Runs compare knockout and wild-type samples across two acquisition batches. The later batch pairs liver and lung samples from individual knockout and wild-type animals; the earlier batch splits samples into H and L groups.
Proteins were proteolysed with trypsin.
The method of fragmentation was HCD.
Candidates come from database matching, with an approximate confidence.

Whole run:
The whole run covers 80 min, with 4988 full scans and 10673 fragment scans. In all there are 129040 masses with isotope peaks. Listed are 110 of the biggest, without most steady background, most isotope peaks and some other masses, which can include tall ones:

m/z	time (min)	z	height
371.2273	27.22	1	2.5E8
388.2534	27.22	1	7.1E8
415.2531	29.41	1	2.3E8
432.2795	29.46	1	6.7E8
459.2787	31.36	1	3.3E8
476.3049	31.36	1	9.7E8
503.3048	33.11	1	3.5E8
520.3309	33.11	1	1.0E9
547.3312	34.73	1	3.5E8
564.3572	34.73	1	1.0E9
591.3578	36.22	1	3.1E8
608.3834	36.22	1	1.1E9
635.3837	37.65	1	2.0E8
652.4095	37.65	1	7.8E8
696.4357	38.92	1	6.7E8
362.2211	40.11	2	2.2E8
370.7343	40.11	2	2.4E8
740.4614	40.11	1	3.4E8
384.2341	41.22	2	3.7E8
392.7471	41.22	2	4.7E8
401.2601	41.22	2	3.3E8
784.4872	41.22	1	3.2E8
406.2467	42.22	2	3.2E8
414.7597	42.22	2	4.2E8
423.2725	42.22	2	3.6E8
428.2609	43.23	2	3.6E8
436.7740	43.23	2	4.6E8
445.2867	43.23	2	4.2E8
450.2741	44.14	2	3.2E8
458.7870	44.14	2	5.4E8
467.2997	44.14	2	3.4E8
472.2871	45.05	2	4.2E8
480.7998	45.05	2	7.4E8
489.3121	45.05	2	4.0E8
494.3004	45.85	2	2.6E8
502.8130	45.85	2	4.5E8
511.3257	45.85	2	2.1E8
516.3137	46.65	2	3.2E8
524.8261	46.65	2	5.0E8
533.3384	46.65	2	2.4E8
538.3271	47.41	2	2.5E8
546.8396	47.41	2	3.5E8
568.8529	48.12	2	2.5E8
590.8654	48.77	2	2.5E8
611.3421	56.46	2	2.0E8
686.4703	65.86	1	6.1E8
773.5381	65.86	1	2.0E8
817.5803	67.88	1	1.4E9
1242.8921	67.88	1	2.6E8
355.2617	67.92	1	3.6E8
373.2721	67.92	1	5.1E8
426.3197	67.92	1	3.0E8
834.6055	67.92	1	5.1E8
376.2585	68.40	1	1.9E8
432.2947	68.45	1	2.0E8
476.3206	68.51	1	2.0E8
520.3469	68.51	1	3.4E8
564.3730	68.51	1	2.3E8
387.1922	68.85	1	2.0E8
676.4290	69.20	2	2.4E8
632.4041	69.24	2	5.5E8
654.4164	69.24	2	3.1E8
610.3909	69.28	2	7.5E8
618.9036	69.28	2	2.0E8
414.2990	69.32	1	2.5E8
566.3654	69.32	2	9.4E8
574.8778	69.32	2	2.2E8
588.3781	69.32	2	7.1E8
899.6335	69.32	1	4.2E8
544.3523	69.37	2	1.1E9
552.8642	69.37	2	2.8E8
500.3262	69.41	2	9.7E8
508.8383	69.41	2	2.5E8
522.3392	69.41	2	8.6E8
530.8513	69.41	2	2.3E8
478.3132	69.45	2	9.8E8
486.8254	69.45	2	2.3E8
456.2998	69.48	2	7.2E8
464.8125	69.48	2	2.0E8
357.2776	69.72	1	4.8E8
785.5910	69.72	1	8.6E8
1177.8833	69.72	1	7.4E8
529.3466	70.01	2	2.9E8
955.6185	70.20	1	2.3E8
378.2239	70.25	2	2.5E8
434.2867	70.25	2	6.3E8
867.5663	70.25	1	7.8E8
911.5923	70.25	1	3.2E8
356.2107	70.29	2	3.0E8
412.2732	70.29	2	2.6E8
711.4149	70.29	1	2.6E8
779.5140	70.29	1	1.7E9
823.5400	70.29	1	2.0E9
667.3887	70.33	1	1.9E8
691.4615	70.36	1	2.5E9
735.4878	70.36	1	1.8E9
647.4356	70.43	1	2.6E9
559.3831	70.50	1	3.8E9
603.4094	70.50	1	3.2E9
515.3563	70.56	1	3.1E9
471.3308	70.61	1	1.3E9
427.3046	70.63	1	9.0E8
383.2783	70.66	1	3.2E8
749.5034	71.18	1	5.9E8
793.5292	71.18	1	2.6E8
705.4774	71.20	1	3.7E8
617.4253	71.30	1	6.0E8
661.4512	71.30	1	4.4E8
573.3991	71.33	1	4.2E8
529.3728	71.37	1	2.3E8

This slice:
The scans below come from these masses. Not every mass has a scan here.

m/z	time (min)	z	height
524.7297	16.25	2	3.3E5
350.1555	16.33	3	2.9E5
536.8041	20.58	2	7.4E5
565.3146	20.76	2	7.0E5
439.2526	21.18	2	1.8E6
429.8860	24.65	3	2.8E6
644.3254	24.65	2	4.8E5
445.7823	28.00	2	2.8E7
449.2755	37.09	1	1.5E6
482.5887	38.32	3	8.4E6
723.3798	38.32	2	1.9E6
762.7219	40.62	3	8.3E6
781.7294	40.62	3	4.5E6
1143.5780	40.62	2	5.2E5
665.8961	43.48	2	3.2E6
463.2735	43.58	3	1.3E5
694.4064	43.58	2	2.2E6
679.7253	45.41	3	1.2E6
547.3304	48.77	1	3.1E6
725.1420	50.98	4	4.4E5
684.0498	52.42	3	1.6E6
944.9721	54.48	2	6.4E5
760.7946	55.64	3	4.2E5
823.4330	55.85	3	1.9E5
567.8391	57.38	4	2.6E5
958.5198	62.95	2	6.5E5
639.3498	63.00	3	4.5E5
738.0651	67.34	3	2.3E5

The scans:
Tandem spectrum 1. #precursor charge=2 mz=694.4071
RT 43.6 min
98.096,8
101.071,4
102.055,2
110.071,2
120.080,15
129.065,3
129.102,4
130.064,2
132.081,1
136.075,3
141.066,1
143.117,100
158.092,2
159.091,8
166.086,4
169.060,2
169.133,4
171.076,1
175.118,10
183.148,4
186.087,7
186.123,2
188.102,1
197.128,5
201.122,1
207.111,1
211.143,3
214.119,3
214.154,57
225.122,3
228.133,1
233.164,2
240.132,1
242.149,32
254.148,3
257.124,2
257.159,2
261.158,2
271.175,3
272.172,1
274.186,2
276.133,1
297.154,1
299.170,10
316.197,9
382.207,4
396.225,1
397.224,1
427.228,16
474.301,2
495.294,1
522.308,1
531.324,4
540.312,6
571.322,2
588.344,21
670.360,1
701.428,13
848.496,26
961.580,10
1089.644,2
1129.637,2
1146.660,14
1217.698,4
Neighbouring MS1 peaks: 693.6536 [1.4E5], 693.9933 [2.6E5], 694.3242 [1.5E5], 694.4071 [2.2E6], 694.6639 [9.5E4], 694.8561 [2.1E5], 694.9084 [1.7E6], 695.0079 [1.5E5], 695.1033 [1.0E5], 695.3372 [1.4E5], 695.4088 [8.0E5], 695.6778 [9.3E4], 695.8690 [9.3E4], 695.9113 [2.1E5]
Peak annotations: 175.118 y1+, 274.186 y2+, 474.301 y4+, 531.324 y5+, 588.344 y6+, 701.428 y7+, 848.496 y8+, 961.580 y9+, 1089.644 y10+, 1146.660 y11+, 1217.698 y12+, 242.149 b2+, 299.170 b3+, 427.228 b4+, 540.312 b5+, 158.092 y1-NH3+, 257.159 y2-NH3+, 571.322 y6-NH3+, 1129.637 y11-NH3+, 670.360 b6-NH3+, 143.117 a1+, 214.154 a2+, 271.175 a3+, 129.065 int(AG), 186.087 int(GQ), 201.122 int(SI), 228.133 int(LGG), 233.164 int(IF-CO), 257.124 int(AGQ), 261.158 int(IF), 101.071 Imm-Q, 120.080 Imm-F
Candidate: (+57.02)-LAGQIFLGGSIVR
Certainty: 0.85
Not ruled out: none

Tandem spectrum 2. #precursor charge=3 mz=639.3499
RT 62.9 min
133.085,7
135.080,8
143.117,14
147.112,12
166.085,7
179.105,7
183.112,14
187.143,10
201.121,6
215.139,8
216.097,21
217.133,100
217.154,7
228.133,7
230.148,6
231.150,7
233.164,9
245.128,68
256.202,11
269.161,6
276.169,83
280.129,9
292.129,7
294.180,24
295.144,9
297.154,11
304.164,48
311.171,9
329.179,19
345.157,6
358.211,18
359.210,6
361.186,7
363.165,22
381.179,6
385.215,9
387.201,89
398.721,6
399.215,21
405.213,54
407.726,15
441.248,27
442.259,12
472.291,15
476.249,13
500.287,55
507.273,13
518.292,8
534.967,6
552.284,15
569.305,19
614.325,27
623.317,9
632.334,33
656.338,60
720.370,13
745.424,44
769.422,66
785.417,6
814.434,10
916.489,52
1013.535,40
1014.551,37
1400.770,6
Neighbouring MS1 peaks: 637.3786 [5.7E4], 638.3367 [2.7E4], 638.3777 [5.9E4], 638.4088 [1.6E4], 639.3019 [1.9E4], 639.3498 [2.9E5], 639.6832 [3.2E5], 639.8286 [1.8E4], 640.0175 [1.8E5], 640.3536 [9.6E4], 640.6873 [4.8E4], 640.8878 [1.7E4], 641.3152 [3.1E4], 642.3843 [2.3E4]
Peak annotations: 147.112 y1+, 294.180 y2+, 441.248 y3+, 569.305 y4+, 656.338 y5+, 769.422 y6+, 385.215 y6++, 916.489 y7+, 1013.535 y8+, 507.273 y8++, 304.164 b2+, 405.213 b3+, 518.292 b4+, 632.334 b5+, 745.424 b6+, 552.284 y4-NH3+, 387.201 b3-H2O+, 500.287 b4-H2O+, 614.325 b5-H2O+, 814.434 b7-H2O+, 276.169 a2+, 183.112 int(LS-H2O), 187.143 int(TL-CO), 201.121 int(LS), 215.139 int(TL), 216.097 int(SQ), 217.133 int(PF-CO), 228.133 int(LN), 245.128 int(PF), 295.144 int(FF), 311.171 int(TLN-H2O), 329.179 int(TLN), 345.157 int(SQF-H2O), 358.211 int(PFI), 363.165 int(SQF), 476.249 int(FTLN), 720.370 int(PFISQF)
Candidate: (+57.02)-VFTLNLSAPFISQFFK
Certainty: 0.75
Not ruled out: none

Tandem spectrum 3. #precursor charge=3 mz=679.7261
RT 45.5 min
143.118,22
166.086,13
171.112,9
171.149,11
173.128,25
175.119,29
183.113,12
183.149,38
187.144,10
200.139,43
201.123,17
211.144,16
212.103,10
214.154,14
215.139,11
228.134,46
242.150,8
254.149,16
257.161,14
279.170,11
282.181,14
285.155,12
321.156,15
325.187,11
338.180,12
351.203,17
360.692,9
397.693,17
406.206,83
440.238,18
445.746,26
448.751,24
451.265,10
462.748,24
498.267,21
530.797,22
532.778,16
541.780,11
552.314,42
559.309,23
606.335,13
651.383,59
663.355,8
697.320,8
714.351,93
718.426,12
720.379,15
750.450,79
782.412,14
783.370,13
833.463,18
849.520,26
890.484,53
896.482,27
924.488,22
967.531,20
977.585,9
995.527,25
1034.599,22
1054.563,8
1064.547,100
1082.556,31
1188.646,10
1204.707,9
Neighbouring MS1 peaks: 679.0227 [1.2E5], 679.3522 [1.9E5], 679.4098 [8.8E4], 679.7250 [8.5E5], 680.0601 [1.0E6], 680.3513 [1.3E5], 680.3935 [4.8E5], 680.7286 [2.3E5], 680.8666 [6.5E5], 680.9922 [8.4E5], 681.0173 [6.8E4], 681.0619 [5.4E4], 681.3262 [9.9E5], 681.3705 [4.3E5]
Peak annotations: 175.119 y1+, 338.180 y2+, 451.265 y3+, 552.314 y4+, 651.383 y5+, 750.450 y6+, 849.520 y7+, 977.585 y9+, 1034.599 y10+, 1204.707 y12+, 228.134 b2+, 606.335 b5+, 720.379 b6+, 360.692 b6++, 833.463 b7+, 890.484 b8+, 445.746 b8++, 530.797 b10++, 559.309 b11++, 1188.646 b12+, 321.156 y2-NH3+, 200.139 a2+, 285.155 int(NLG)
Candidate: (+57.02)-VALQHNLGLGGAVVVTLYR
Certainty: 0.70
Not ruled out: none

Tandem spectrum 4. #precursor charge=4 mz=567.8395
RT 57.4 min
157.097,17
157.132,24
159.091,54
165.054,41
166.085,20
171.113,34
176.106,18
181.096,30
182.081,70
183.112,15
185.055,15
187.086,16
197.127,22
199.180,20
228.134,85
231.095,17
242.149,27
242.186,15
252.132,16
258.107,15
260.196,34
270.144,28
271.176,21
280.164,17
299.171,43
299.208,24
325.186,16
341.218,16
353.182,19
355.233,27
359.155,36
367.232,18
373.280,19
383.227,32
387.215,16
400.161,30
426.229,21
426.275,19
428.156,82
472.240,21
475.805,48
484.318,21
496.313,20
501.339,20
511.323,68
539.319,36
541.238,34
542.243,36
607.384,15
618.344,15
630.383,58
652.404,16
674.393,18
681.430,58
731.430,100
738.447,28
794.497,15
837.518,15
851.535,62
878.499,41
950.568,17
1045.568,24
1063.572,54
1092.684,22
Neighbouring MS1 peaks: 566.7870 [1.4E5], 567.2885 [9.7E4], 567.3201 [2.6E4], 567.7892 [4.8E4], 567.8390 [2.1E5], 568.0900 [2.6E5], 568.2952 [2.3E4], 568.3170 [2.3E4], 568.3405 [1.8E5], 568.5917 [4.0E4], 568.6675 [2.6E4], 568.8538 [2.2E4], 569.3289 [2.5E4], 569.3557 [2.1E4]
Peak annotations: 260.196 y2+, 373.280 y3+, 501.339 y4+, 630.383 y5+, 731.430 y6+, 878.499 y7+, 1063.572 y10+, 171.113 b1+, 299.208 b2+, 681.430 b6+, 341.218 b6++, 851.535 b8+, 426.275 b8++, 475.805 b9++, 511.323 b10++, 1092.684 b11+, 242.186 y2-H2O+, 484.318 y4-NH3+, 1045.568 y10-H2O+, 228.134 int(GVA), 242.149 int(VAA), 252.132 int(PTA-H2O), 270.144 int(PTA), 299.171 int(GVAA), 355.233 int(QIL), 359.155 int(TEQ), 383.227 int(PTAL), 472.240 int(TEQI), 496.313 int(PTALI)
Candidate: (+57.02)-IKPTALIGVAAIGGAFTEQILK
Certainty: 0.60
Not ruled out: IK(+57.02)PTALIGVAAIGGAFTEQILK - 0.05

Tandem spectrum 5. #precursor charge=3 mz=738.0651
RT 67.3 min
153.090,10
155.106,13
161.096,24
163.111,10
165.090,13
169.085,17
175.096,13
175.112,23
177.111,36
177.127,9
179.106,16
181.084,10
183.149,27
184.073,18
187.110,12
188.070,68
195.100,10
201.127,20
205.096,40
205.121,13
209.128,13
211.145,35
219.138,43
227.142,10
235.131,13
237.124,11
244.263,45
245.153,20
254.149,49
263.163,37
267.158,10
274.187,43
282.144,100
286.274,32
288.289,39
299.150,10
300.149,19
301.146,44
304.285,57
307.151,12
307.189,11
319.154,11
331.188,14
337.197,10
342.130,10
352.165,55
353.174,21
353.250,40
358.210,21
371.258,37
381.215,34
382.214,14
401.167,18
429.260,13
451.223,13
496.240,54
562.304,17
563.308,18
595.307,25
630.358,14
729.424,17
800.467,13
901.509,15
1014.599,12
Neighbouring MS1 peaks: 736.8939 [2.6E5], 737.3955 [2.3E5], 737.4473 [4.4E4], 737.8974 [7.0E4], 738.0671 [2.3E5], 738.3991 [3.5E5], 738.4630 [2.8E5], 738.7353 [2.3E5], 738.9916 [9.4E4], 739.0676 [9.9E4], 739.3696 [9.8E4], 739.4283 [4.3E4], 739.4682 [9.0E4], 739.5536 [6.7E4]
Peak annotations: 274.187 y2+, 630.358 y5+, 729.424 y6+, 800.467 y7+, 901.509 y8+, 1014.599 y9+
Candidate: (+57.02)-NTTPDELLSAVLTAVLQDVR
Certainty: 0.35
Not ruled out: none

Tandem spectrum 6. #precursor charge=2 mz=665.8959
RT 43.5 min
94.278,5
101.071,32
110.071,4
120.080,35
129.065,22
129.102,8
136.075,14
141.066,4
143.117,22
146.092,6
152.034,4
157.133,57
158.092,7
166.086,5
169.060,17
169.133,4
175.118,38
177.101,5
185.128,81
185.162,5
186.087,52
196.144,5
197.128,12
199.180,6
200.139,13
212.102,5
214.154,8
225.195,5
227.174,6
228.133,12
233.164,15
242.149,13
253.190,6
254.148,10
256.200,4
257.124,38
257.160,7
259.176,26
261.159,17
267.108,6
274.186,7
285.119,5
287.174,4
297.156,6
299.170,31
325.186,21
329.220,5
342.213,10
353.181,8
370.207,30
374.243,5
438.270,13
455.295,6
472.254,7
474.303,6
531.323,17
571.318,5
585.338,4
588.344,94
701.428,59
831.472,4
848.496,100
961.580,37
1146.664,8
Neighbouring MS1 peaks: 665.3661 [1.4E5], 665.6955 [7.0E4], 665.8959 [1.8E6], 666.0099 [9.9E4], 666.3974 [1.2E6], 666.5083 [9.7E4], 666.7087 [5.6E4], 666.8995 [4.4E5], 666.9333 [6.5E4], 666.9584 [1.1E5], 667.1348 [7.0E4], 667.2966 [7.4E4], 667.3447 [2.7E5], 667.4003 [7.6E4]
Against scan 1, this peptide measures about 57.02 Da lighter. Recurring here: scan 1's y2+, y4+, y5+, y6+, y7+, y8+, y9+ and y11+. Shifted by that mass: that scan's b2+ to 185.128, b3+ to 242.149, b4+ to 370.207.
Peak annotations: 175.118 y1+, 274.186 y2+, 474.303 y4+, 531.323 y5+, 588.344 y6+, 701.428 y7+, 848.496 y8+, 961.580 y9+, 1146.664 y11+, 185.128 b2+, 242.149 b3+, 370.207 b4+, 158.092 y1-NH3+, 257.160 y2-NH3+, 571.318 y6-NH3+, 342.213 y7-H2O++, 831.472 y8-NH3+, 353.181 b4-NH3+, 157.133 a2+, 214.154 a3+, 129.065 int(AG), 186.087 int(GQ), 228.133 int(LGG), 233.164 int(IF-CO), 257.124 int(AGQ), 261.159 int(IF), 299.170 int(GQI), 374.243 int(IFL), 101.071 Imm-Q, 120.080 Imm-F
Candidate: LAGQIFLGGSIVR
Certainty: 0.99
Not ruled out: none

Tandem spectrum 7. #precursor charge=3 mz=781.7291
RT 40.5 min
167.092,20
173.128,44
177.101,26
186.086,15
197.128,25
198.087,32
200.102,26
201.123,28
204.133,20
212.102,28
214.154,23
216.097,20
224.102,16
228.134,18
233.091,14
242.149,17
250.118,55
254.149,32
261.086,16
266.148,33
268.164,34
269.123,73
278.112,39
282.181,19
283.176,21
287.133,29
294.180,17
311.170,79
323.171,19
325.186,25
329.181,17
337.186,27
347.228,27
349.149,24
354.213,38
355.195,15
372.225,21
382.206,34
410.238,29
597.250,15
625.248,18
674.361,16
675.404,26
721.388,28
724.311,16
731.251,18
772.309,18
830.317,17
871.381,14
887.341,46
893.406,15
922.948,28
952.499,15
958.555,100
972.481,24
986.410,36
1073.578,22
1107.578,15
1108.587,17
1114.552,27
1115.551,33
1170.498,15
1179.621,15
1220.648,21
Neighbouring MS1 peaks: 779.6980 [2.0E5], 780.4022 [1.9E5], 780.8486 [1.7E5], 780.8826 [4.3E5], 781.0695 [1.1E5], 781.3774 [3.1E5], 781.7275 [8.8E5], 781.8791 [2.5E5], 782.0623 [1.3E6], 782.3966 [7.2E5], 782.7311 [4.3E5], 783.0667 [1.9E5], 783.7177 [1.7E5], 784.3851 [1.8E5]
Peak annotations: 347.228 y3+, 675.404 y6+, 958.555 y9+, 1073.578 y10+, 1220.648 y11+, 922.948 y16++, 972.481 y17++, 200.102 b3+, 287.133 b4+, 269.123 b4-H2O+, 382.206 b5-H2O+, 198.087 int(GAS-H2O), 216.097 int(GAS), 311.170 int(SLQ-H2O), 329.181 int(SLQ)
Candidate: AGASIVGVNC(+57.02)H(+57.02)FDPSVSLQTVK
Certainty: 0.35
Not ruled out: none

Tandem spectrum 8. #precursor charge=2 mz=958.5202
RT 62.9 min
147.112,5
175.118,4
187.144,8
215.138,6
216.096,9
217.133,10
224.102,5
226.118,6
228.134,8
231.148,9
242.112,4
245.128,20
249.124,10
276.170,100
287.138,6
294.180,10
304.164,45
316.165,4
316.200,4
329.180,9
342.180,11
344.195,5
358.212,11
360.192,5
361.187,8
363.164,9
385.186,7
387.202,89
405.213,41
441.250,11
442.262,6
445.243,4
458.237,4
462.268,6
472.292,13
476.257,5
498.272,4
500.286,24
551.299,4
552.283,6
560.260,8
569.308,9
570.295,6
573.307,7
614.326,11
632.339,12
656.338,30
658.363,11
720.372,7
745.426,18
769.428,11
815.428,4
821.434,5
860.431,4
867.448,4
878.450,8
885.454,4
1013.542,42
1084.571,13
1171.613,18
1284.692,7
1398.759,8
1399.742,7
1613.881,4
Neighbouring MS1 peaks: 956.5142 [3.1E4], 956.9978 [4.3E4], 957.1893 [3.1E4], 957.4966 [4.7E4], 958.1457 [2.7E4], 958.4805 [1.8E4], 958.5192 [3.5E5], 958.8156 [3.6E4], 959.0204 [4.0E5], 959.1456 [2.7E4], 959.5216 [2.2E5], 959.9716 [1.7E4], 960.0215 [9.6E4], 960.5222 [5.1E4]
Peak annotations: 147.112 y1+, 294.180 y2+, 441.250 y3+, 569.308 y4+, 656.338 y5+, 769.428 y6+, 1013.542 y8+, 1084.571 y9+, 1171.613 y10+, 1284.692 y11+, 1398.759 y12+, 304.164 b2+, 405.213 b3+, 632.339 b5+, 745.426 b6+, 551.299 y4-H2O+, 552.283 y4-NH3+, 498.272 y8-H2O++, 387.202 b3-H2O+, 500.286 b4-H2O+, 614.326 b5-H2O+, 815.428 b7-NH3+, 276.170 a2+, 187.144 int(TL-CO), 215.138 int(TL), 216.096 int(SQ), 217.133 int(PF-CO), 228.134 int(LN), 245.128 int(PF), 249.124 int(FT), 316.165 int(APF), 329.180 int(TLN), 358.212 int(PFI), 363.164 int(SQF), 442.262 int(TLNL), 445.243 int(PFIS), 720.372 int(PFISQF)
Candidate: (+57.02)-VFTLNLSAPFISQFFK
Certainty: 0.75
Not ruled out: none

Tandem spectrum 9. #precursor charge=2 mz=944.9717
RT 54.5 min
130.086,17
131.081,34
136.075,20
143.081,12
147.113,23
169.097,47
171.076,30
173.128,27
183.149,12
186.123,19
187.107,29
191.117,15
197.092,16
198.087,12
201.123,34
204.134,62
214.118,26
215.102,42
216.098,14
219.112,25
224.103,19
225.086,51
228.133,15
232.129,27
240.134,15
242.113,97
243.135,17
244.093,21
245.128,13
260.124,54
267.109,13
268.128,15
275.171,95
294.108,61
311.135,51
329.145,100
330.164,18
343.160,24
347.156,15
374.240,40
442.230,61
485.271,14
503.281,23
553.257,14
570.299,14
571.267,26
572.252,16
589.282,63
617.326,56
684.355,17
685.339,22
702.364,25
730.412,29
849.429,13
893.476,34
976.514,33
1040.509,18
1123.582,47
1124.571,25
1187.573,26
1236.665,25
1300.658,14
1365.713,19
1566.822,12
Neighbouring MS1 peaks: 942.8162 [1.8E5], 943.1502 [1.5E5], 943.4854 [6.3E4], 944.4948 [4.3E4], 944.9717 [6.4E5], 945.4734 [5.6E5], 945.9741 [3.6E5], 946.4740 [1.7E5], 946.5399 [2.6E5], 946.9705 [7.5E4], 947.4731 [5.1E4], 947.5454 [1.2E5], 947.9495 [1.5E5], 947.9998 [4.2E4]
Peak annotations: 147.113 y1+, 204.134 y2+, 275.171 y3+, 374.240 y4+, 503.281 y5+, 617.326 y6+, 730.412 y7+, 893.476 y8+, 1040.509 y9+, 1187.573 y10+, 1300.658 y11+, 260.124 b2+, 347.156 b3+, 589.282 b5+, 702.364 b6+, 849.429 b7+, 130.086 y1-NH3+, 186.123 y2-H2O+, 187.107 y2-NH3+, 485.271 y5-H2O+, 976.514 y9-CH4SO+, 1123.582 y10-CH4SO+, 1236.665 y11-CH4SO+, 242.113 b2-H2O+, 329.145 b3-H2O+, 442.230 b4-H2O+, 571.267 b5-H2O+, 684.355 b6-H2O+, 131.081 a1+, 232.129 a2+, 173.128 int(SL-CO), 201.123 int(SL), 216.098 int(NE-CO), 228.133 int(LN), 243.135 int(LE), 244.093 int(NE), 330.164 int(SLE), 343.160 int(NEV), 136.075 Imm-Y
Candidate: (+57.02)-TTSLELFM(+15.99)YLNEVAGK
Certainty: 0.70
Not ruled out: none

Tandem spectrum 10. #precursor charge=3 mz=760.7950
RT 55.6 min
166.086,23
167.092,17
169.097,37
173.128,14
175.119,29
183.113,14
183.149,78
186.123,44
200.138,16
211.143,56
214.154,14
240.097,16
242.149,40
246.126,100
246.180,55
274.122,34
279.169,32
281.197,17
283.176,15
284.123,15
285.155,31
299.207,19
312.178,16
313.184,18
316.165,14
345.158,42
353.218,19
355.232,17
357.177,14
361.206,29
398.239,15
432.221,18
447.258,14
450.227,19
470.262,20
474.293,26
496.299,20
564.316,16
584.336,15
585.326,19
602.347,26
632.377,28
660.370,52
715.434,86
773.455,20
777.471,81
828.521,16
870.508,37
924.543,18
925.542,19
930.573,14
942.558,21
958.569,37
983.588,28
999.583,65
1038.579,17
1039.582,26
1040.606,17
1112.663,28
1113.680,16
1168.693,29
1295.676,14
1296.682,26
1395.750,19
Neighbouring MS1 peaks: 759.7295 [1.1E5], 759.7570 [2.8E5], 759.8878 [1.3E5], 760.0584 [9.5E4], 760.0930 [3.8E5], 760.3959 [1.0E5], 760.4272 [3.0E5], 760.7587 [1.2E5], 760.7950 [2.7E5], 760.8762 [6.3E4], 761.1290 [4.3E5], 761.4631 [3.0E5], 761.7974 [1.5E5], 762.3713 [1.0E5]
Peak annotations: 246.180 y2+, 361.206 y3+, 474.293 y4+, 602.347 y5+, 715.434 y6+, 828.521 y7+, 942.558 y8+, 999.583 y9+, 1112.663 y10+, 186.123 b2+, 299.207 b3+, 958.569 b10+, 1168.693 b12+, 584.336 y5-H2O+, 585.326 y5-NH3+, 924.543 y8-H2O+, 925.542 y8-NH3+, 169.097 b2-NH3+, 281.197 b3-H2O+, 930.573 a10+, 285.155 int(IGN), 355.232 int(ILQ), 357.177 int(QID), 398.239 int(IIGN), 470.262 int(LQID)
Candidate: GKLPPGPTPLPIIGNILQIDVK
Certainty: 0.75
Not ruled out: GKLPPGPTPLPILGNILQLDVK - 0.25

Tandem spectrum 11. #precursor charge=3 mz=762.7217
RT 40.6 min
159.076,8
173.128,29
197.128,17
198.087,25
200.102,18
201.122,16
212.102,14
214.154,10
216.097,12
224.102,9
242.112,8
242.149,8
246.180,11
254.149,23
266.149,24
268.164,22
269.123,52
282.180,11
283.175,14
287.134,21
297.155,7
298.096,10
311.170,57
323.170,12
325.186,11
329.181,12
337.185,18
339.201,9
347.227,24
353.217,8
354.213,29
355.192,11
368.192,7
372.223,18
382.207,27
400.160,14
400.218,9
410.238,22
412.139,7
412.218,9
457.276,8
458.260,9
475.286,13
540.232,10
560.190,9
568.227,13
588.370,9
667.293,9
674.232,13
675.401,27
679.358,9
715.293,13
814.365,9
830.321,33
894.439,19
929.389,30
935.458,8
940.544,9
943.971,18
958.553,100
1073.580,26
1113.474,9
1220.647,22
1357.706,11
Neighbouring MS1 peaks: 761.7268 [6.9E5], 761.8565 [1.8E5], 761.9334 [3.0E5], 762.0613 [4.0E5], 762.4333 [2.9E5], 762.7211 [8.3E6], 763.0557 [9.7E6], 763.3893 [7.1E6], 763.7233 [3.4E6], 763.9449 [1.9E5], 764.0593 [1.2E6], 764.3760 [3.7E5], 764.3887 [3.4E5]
Peak annotations: 246.180 y2+, 347.227 y3+, 475.286 y4+, 588.370 y5+, 675.401 y6+, 958.553 y9+, 1073.580 y10+, 1220.647 y11+, 1357.706 y12+, 679.358 y12++, 894.439 y16++, 943.971 y17++, 200.102 b3+, 287.134 b4+, 400.218 b5+, 457.276 y4-H2O+, 458.260 y4-NH3+, 940.544 y9-H2O+, 935.458 y17-NH3++, 269.123 b4-H2O+, 382.207 b5-H2O+, 372.223 a5+, 159.076 int(AS), 173.128 int(SI-CO), 198.087 int(GAS-H2O), 201.122 int(SI), 214.154 int(LQ-CO), 216.097 int(GAS), 242.149 int(LQ), 298.096 int(C(+57.02)H), 311.170 int(SLQ-H2O), 329.181 int(SLQ), 400.160 int(HFD), 412.139 int(NC(+57.02)H), 560.190 int(C(+57.02)HFD)
Candidate: AGASIVGVNC(+57.02)HFDPSVSLQTVK
Certainty: 0.99
Not ruled out: none

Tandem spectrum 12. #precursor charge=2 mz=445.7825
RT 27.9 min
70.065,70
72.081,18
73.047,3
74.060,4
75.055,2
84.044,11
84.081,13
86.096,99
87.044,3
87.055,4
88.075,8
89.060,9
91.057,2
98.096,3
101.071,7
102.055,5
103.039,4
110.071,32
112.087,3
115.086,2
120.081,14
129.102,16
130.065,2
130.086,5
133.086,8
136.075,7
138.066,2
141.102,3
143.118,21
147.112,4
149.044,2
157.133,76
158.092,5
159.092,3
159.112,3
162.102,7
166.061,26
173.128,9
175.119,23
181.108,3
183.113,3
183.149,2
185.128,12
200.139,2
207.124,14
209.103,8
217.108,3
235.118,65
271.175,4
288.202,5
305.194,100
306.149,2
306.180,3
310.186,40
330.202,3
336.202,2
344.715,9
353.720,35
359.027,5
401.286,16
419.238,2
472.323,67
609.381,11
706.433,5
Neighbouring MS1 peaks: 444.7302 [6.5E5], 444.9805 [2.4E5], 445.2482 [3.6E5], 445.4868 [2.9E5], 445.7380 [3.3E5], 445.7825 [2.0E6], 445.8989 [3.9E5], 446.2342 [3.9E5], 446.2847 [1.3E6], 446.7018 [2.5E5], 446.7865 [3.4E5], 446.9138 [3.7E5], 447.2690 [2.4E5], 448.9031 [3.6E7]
Peak annotations: 175.119 y1+, 472.323 y4+, 235.118 b2+, 419.238 b4+, 158.092 y1-NH3+, 217.108 b2-H2O+, 207.124 a2+, 70.065 Imm-P, 86.096 Imm-L/I, 110.071 Imm-H, 112.087 Imm-R-NH3
Candidate: HPLALLAR
Certainty: 0.60
Not ruled out: none

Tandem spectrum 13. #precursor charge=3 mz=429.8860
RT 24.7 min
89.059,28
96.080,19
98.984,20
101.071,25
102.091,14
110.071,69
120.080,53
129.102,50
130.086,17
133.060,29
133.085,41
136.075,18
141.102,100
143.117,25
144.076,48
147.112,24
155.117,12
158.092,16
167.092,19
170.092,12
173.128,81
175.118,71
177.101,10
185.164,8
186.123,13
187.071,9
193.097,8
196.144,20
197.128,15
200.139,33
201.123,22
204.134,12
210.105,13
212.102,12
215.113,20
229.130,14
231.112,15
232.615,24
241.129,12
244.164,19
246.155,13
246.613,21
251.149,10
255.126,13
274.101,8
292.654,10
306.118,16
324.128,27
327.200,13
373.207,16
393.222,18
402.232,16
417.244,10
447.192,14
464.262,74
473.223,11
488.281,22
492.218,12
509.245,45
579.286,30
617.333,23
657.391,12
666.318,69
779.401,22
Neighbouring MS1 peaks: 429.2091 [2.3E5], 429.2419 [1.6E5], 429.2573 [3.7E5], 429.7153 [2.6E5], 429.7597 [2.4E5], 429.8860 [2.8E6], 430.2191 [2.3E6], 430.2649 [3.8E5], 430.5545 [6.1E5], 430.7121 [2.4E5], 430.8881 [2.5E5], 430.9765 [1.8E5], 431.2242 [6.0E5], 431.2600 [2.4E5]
Peak annotations: 175.118 y1+, 246.155 y2+, 393.222 y3+, 464.262 y4+, 579.286 y5+, 666.318 y6+, 779.401 y7+, 186.123 b1+, 509.245 b4+, 255.126 b4++, 158.092 y1-NH3+, 229.130 y2-NH3+, 492.218 b4-NH3+, 246.613 b4-NH3++, 274.101 int(SDA), 306.118 int(GEH-H2O), 324.128 int(GEH), 110.071 Imm-H, 120.080 Imm-F
Candidate: (+57.02)-KGEHLSDAFAR
Certainty: 0.35
Not ruled out: KGEH(+57.02)LSDAFAR - 0.35

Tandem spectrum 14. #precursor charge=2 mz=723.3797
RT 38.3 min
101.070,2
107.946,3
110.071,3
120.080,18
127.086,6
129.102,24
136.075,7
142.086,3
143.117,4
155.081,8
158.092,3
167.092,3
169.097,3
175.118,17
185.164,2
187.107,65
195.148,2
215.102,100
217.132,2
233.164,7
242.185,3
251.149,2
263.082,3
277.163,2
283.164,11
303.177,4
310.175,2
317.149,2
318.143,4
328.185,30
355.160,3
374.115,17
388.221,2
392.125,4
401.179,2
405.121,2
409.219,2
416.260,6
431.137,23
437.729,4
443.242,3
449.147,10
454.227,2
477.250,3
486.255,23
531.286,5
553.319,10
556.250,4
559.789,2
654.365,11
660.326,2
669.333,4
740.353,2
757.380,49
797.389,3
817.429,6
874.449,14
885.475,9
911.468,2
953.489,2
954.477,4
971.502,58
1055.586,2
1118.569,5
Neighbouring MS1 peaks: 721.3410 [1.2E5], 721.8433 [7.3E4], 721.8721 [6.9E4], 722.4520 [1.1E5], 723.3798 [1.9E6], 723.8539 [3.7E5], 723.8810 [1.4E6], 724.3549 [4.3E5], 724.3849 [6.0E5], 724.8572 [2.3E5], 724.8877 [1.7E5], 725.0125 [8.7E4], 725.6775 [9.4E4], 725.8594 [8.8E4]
Peak annotations: 175.118 y1+, 303.177 y2+, 416.260 y3+, 553.319 y4+, 654.365 y5+, 817.429 y6+, 409.219 y6++, 874.449 y7+, 437.729 y7++, 971.502 y8+, 486.255 y8++, 1118.569 y9+, 559.789 y9++, 215.102 b2+, 328.185 b3+, 158.092 y1-NH3+, 953.489 y8-H2O+, 954.477 y8-NH3+, 477.250 y8-H2O++, 310.175 b3-H2O+, 187.107 a2+, 127.086 int(PG-CO), 155.081 int(PG), 251.149 int(HL), 318.143 int(PGY), 556.250 int(PGYTH), 669.333 int(PGYTHL), 101.070 Imm-Q, 110.071 Imm-H, 120.080 Imm-F, 136.075 Imm-Y
Candidate: DVLFPGYTHLQR
Certainty: 0.99
Not ruled out: none

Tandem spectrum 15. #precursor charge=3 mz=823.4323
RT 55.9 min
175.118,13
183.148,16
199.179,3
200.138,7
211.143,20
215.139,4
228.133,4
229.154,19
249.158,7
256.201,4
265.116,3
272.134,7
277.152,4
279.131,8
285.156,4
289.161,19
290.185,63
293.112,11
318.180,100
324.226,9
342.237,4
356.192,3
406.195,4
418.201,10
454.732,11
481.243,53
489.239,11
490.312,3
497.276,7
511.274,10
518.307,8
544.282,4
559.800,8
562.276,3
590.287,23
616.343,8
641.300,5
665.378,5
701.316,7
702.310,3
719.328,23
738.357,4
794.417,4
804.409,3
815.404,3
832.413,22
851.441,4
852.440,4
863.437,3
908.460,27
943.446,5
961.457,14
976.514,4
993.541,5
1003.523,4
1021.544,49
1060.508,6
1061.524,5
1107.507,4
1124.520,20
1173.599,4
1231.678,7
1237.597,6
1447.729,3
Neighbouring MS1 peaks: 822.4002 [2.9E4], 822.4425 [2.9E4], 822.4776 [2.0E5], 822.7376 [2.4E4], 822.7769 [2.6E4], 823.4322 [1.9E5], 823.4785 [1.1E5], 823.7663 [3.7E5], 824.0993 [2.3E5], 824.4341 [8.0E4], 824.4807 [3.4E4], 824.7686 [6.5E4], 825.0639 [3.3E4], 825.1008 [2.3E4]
Peak annotations: none made
Candidate: unknown

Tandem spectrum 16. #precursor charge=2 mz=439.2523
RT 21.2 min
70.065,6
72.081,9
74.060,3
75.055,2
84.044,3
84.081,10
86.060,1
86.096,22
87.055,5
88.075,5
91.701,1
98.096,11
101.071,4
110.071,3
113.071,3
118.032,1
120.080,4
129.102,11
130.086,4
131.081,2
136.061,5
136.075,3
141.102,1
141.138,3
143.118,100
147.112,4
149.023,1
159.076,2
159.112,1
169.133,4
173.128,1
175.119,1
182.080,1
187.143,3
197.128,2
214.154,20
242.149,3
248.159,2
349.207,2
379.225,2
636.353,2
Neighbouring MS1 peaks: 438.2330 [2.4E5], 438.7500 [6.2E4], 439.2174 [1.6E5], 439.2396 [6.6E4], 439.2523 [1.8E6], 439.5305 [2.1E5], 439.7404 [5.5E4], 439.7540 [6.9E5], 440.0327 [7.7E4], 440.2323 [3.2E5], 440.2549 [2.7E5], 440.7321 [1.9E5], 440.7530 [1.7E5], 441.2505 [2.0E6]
Peak annotations: 147.112 y1+, 248.159 y2+, 349.207 y3+, 636.353 y6+, 242.149 b2+, 129.102 y1-H2O+, 130.086 y1-NH3+, 143.118 a1+, 214.154 a2+, 131.081 int(AS-CO), 159.076 int(AS), 74.060 Imm-T, 84.081 Imm-K-NH3, 86.096 Imm-L/I
Candidate: (+57.02)-LASSLTTK
Certainty: 0.55
Not ruled out: none

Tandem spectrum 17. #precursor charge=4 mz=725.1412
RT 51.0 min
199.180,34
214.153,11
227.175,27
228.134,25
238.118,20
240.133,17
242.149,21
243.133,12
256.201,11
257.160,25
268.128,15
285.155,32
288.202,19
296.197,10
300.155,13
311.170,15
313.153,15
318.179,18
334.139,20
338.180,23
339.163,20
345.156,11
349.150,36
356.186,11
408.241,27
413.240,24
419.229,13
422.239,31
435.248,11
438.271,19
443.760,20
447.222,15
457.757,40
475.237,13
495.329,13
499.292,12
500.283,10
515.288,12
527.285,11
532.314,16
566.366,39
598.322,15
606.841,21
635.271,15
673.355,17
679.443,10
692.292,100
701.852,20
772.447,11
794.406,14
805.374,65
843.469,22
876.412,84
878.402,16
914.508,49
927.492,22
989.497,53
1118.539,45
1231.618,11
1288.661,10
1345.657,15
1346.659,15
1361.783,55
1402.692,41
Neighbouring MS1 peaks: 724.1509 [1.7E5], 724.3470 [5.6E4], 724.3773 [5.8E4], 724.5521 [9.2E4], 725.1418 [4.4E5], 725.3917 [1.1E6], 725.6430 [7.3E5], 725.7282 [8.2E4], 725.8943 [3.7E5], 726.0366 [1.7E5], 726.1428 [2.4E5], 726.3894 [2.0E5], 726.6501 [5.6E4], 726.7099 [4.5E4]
Peak annotations: 338.180 y2+, 475.237 y3+, 635.271 y4+, 692.292 y5+, 805.374 y6+, 876.412 y7+, 989.497 y8+, 1118.539 y9+, 1231.618 y10+, 1288.661 y11+, 1345.657 y12+, 1402.692 y13+, 701.852 y13++, 349.150 b2+, 673.355 b5+, 843.469 b7+, 422.239 b7++, 914.508 b8+, 457.757 b8++, 606.841 b11++, 413.240 b7-H2O++, 598.322 b11-NH3++, 214.153 int(IQ-CO), 228.134 int(GVA), 242.149 int(IQ), 243.133 int(LE), 257.160 int(QK), 285.155 int(QGV), 296.197 int(PVV), 300.155 int(GLE), 438.271 int(PVVAA), 1346.659 y12+ M+1
Candidate: (+57.02)-YQKPVVAAIQGVALGGGLELALGC(+57.02)HYR
Certainty: 0.70
Not ruled out: none

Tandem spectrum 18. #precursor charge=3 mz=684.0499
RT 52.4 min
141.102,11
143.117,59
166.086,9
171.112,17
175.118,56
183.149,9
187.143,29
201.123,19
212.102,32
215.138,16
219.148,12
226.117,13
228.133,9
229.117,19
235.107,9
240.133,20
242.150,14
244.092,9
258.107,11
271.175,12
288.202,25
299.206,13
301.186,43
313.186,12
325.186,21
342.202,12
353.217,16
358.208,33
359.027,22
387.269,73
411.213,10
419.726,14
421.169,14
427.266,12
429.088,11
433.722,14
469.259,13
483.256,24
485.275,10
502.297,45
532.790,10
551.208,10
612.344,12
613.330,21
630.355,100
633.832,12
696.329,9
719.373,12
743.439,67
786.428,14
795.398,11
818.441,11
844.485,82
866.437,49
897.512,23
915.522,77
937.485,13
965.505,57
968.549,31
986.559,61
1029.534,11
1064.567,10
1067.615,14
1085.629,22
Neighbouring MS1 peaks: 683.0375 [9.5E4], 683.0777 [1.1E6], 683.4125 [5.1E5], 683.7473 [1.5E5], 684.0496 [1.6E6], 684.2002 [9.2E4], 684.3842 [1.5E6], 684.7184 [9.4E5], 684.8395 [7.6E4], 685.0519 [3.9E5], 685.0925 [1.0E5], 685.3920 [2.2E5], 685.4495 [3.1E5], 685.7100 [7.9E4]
Peak annotations: 175.118 y1+, 288.202 y2+, 387.269 y3+, 502.297 y4+, 630.355 y5+, 743.439 y6+, 844.485 y7+, 915.522 y8+, 986.559 y9+, 1085.629 y10+, 171.112 b1+, 299.206 b2+, 427.266 b3+, 719.373 b5+, 866.437 b6+, 433.722 b6++, 965.505 b7+, 483.256 b7++, 1064.567 b8+, 532.790 b8++, 271.175 y2-NH3+, 485.275 y4-NH3+, 612.344 y5-H2O+, 613.330 y5-NH3+, 897.512 y8-H2O+, 968.549 y9-H2O+, 1067.615 y10-H2O+, 141.102 b2-H2O++, 143.117 a1+, 187.143 int(TL-CO), 215.138 int(TL), 242.150 int(LQ), 244.092 int(QD), 258.107 int(QE), 421.169 int(QEY)
Candidate: (+57.02)-LKQEYFVVAATLQDVIR
Certainty: 0.85
Not ruled out: none

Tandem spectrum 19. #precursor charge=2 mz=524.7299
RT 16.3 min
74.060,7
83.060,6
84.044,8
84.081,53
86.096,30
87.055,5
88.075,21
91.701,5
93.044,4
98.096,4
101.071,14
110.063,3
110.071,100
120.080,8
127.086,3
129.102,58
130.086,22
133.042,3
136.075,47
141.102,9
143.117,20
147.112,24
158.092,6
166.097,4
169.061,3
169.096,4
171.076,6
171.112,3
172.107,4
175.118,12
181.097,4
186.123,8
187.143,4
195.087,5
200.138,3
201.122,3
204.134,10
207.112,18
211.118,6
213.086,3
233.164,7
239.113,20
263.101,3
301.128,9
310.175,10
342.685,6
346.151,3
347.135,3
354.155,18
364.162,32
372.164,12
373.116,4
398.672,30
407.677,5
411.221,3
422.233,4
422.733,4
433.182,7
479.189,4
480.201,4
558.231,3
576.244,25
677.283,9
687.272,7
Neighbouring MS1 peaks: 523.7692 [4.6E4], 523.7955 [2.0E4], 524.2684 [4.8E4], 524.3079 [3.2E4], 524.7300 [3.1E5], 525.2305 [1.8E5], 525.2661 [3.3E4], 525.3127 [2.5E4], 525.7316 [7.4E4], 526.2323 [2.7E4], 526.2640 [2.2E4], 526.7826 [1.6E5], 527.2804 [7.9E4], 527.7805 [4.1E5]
Peak annotations: 147.112 y1+, 204.134 y2+, 364.162 y3+, 479.189 y4+, 576.244 y5+, 677.283 y6+, 407.677 y7++, 372.164 b3+, 129.102 y1-H2O+, 130.086 y1-NH3+, 186.123 y2-H2O+, 346.151 y3-H2O+, 347.135 y3-NH3+, 558.231 y5-H2O+, 398.672 y7-H2O++, 480.201 y8-H2O++, 354.155 b3-H2O+, 207.112 a2+, 211.118 int(HT-CO), 213.086 int(PD), 239.113 int(HT), 301.128 int(YH), 373.116 int(PDC(+57.02)), 74.060 Imm-T, 84.081 Imm-K-NH3, 110.071 Imm-H, 133.042 Imm-C(cam), 136.075 Imm-Y
Candidate: AYHTPDC(+57.02)GK
Certainty: 0.99
Not ruled out: none

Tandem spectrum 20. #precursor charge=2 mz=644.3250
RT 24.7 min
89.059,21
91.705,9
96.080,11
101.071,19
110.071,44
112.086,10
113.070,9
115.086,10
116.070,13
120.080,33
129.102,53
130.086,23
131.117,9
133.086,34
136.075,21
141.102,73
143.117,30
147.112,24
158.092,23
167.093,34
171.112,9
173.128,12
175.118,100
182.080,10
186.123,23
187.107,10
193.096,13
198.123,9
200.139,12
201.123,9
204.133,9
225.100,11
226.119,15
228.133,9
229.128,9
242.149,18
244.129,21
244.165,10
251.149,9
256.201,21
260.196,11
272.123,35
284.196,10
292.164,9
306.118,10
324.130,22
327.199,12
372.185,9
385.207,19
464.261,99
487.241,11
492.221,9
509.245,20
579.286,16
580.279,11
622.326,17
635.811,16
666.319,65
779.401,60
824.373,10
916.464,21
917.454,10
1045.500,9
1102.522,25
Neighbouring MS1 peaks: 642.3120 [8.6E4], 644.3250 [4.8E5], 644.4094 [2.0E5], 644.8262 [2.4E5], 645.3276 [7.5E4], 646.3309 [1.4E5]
Peak annotations: 175.118 y1+, 464.261 y4+, 579.286 y5+, 666.319 y6+, 779.401 y7+, 916.464 y8+, 1045.500 y9+, 1102.522 y10+, 186.123 b1+, 372.185 b3+, 509.245 b4+, 622.326 b5+, 158.092 y1-NH3+, 229.128 y2-NH3+, 226.119 b2-NH3+, 492.221 b4-NH3+, 635.811 parent-NH3++, 173.128 int(LS-CO), 201.123 int(LS), 251.149 int(HL), 306.118 int(GEH-H2O), 324.130 int(GEH), 110.071 Imm-H, 112.086 Imm-R-NH3, 120.080 Imm-F
Candidate: (+57.02)-KGEHLSDAFAR
Certainty: 0.70
Not ruled out: none

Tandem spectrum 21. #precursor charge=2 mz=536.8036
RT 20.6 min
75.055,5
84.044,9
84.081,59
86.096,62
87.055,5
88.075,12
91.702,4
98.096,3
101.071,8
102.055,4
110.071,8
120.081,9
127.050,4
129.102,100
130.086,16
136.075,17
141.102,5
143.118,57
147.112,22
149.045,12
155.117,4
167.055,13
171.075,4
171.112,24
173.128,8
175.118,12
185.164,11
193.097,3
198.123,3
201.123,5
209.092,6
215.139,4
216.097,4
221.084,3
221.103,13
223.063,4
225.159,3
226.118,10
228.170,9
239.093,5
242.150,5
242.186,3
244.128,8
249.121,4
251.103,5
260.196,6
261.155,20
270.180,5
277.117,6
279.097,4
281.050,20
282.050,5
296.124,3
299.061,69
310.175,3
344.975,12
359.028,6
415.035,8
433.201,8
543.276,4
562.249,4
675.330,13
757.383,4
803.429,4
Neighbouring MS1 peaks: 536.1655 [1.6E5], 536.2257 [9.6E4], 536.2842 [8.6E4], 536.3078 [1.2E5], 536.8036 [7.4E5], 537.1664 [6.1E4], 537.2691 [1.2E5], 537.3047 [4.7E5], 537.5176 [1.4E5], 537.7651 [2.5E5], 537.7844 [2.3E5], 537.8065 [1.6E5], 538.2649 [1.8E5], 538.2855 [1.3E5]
Peak annotations: 147.112 y1+, 261.155 y2+, 433.201 y4+, 562.249 y5+, 675.330 y6+, 803.429 y7+, 171.112 b2+, 270.180 b3+, 129.102 y1-H2O+, 130.086 y1-NH3+, 244.128 y2-NH3+, 143.118 a2+, 242.186 a3+, 84.044 Imm-E-H2O, 84.081 Imm-K-NH3, 86.096 Imm-L/I, 87.055 Imm-N, 102.055 Imm-E
Candidate: AVVKLEGDNK
Certainty: 0.99
Not ruled out: none

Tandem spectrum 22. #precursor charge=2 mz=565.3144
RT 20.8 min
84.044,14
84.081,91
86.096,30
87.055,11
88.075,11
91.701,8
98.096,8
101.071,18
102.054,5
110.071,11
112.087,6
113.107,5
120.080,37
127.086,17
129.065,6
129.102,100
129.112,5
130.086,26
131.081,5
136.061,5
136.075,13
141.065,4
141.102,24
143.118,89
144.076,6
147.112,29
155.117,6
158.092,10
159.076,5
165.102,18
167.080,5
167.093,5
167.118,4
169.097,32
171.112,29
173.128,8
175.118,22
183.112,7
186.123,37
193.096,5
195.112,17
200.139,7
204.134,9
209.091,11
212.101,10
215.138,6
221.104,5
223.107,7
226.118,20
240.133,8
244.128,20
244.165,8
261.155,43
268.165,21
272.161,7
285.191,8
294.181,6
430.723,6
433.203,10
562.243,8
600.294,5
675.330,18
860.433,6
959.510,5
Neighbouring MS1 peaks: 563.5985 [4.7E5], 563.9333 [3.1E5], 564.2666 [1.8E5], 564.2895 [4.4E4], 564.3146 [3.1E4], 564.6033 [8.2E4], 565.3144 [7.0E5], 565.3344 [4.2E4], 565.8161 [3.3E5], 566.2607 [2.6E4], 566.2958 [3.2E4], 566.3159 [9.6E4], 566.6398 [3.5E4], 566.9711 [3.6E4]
Peak annotations: none made
Candidate: unidentified

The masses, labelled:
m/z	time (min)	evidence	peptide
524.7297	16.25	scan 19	AYHTPDC(+57.02)GK
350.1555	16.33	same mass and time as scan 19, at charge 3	AYHTPDC(+57.02)GK
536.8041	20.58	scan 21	AVVKLEGDNK
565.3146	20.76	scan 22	not assigned
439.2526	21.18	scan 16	(+57.02)-LASSLTTK (uncertain)
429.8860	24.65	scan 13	(+57.02)-KGEHLSDAFAR (only a guess)
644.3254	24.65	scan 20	(+57.02)-KGEHLSDAFAR (uncertain)
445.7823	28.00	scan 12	HPLALLAR (uncertain)
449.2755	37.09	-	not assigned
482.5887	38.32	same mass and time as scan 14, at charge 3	DVLFPGYTHLQR
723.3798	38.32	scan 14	DVLFPGYTHLQR
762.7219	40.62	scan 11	AGASIVGVNC(+57.02)HFDPSVSLQTVK
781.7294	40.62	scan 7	AGASIVGVNC(+57.02)H(+57.02)FDPSVSLQTVK (only a guess)
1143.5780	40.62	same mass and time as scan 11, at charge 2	AGASIVGVNC(+57.02)HFDPSVSLQTVK
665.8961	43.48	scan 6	LAGQIFLGGSIVR
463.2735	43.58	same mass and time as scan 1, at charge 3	(+57.02)-LAGQIFLGGSIVR
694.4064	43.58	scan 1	(+57.02)-LAGQIFLGGSIVR
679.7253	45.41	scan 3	(+57.02)-VALQHNLGLGGAVVVTLYR (uncertain)
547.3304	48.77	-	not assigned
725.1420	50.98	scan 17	(+57.02)-YQKPVVAAIQGVALGGGLELALGC(+57.02)HYR (uncertain)
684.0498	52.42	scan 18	(+57.02)-LKQEYFVVAATLQDVIR
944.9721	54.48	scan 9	(+57.02)-TTSLELFM(+15.99)YLNEVAGK (uncertain)
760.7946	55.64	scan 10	GKLPPGPTPLPIIGNILQIDVK (I or L uncertain)
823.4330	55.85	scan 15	not assigned
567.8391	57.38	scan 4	(+57.02)-IKPTALIGVAAIGGAFTEQILK (uncertain)
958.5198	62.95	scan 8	(+57.02)-VFTLNLSAPFISQFFK (uncertain)
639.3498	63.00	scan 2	(+57.02)-VFTLNLSAPFISQFFK (uncertain)
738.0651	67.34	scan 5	(+57.02)-NTTPDELLSAVLTAVLQDVR (only a guess)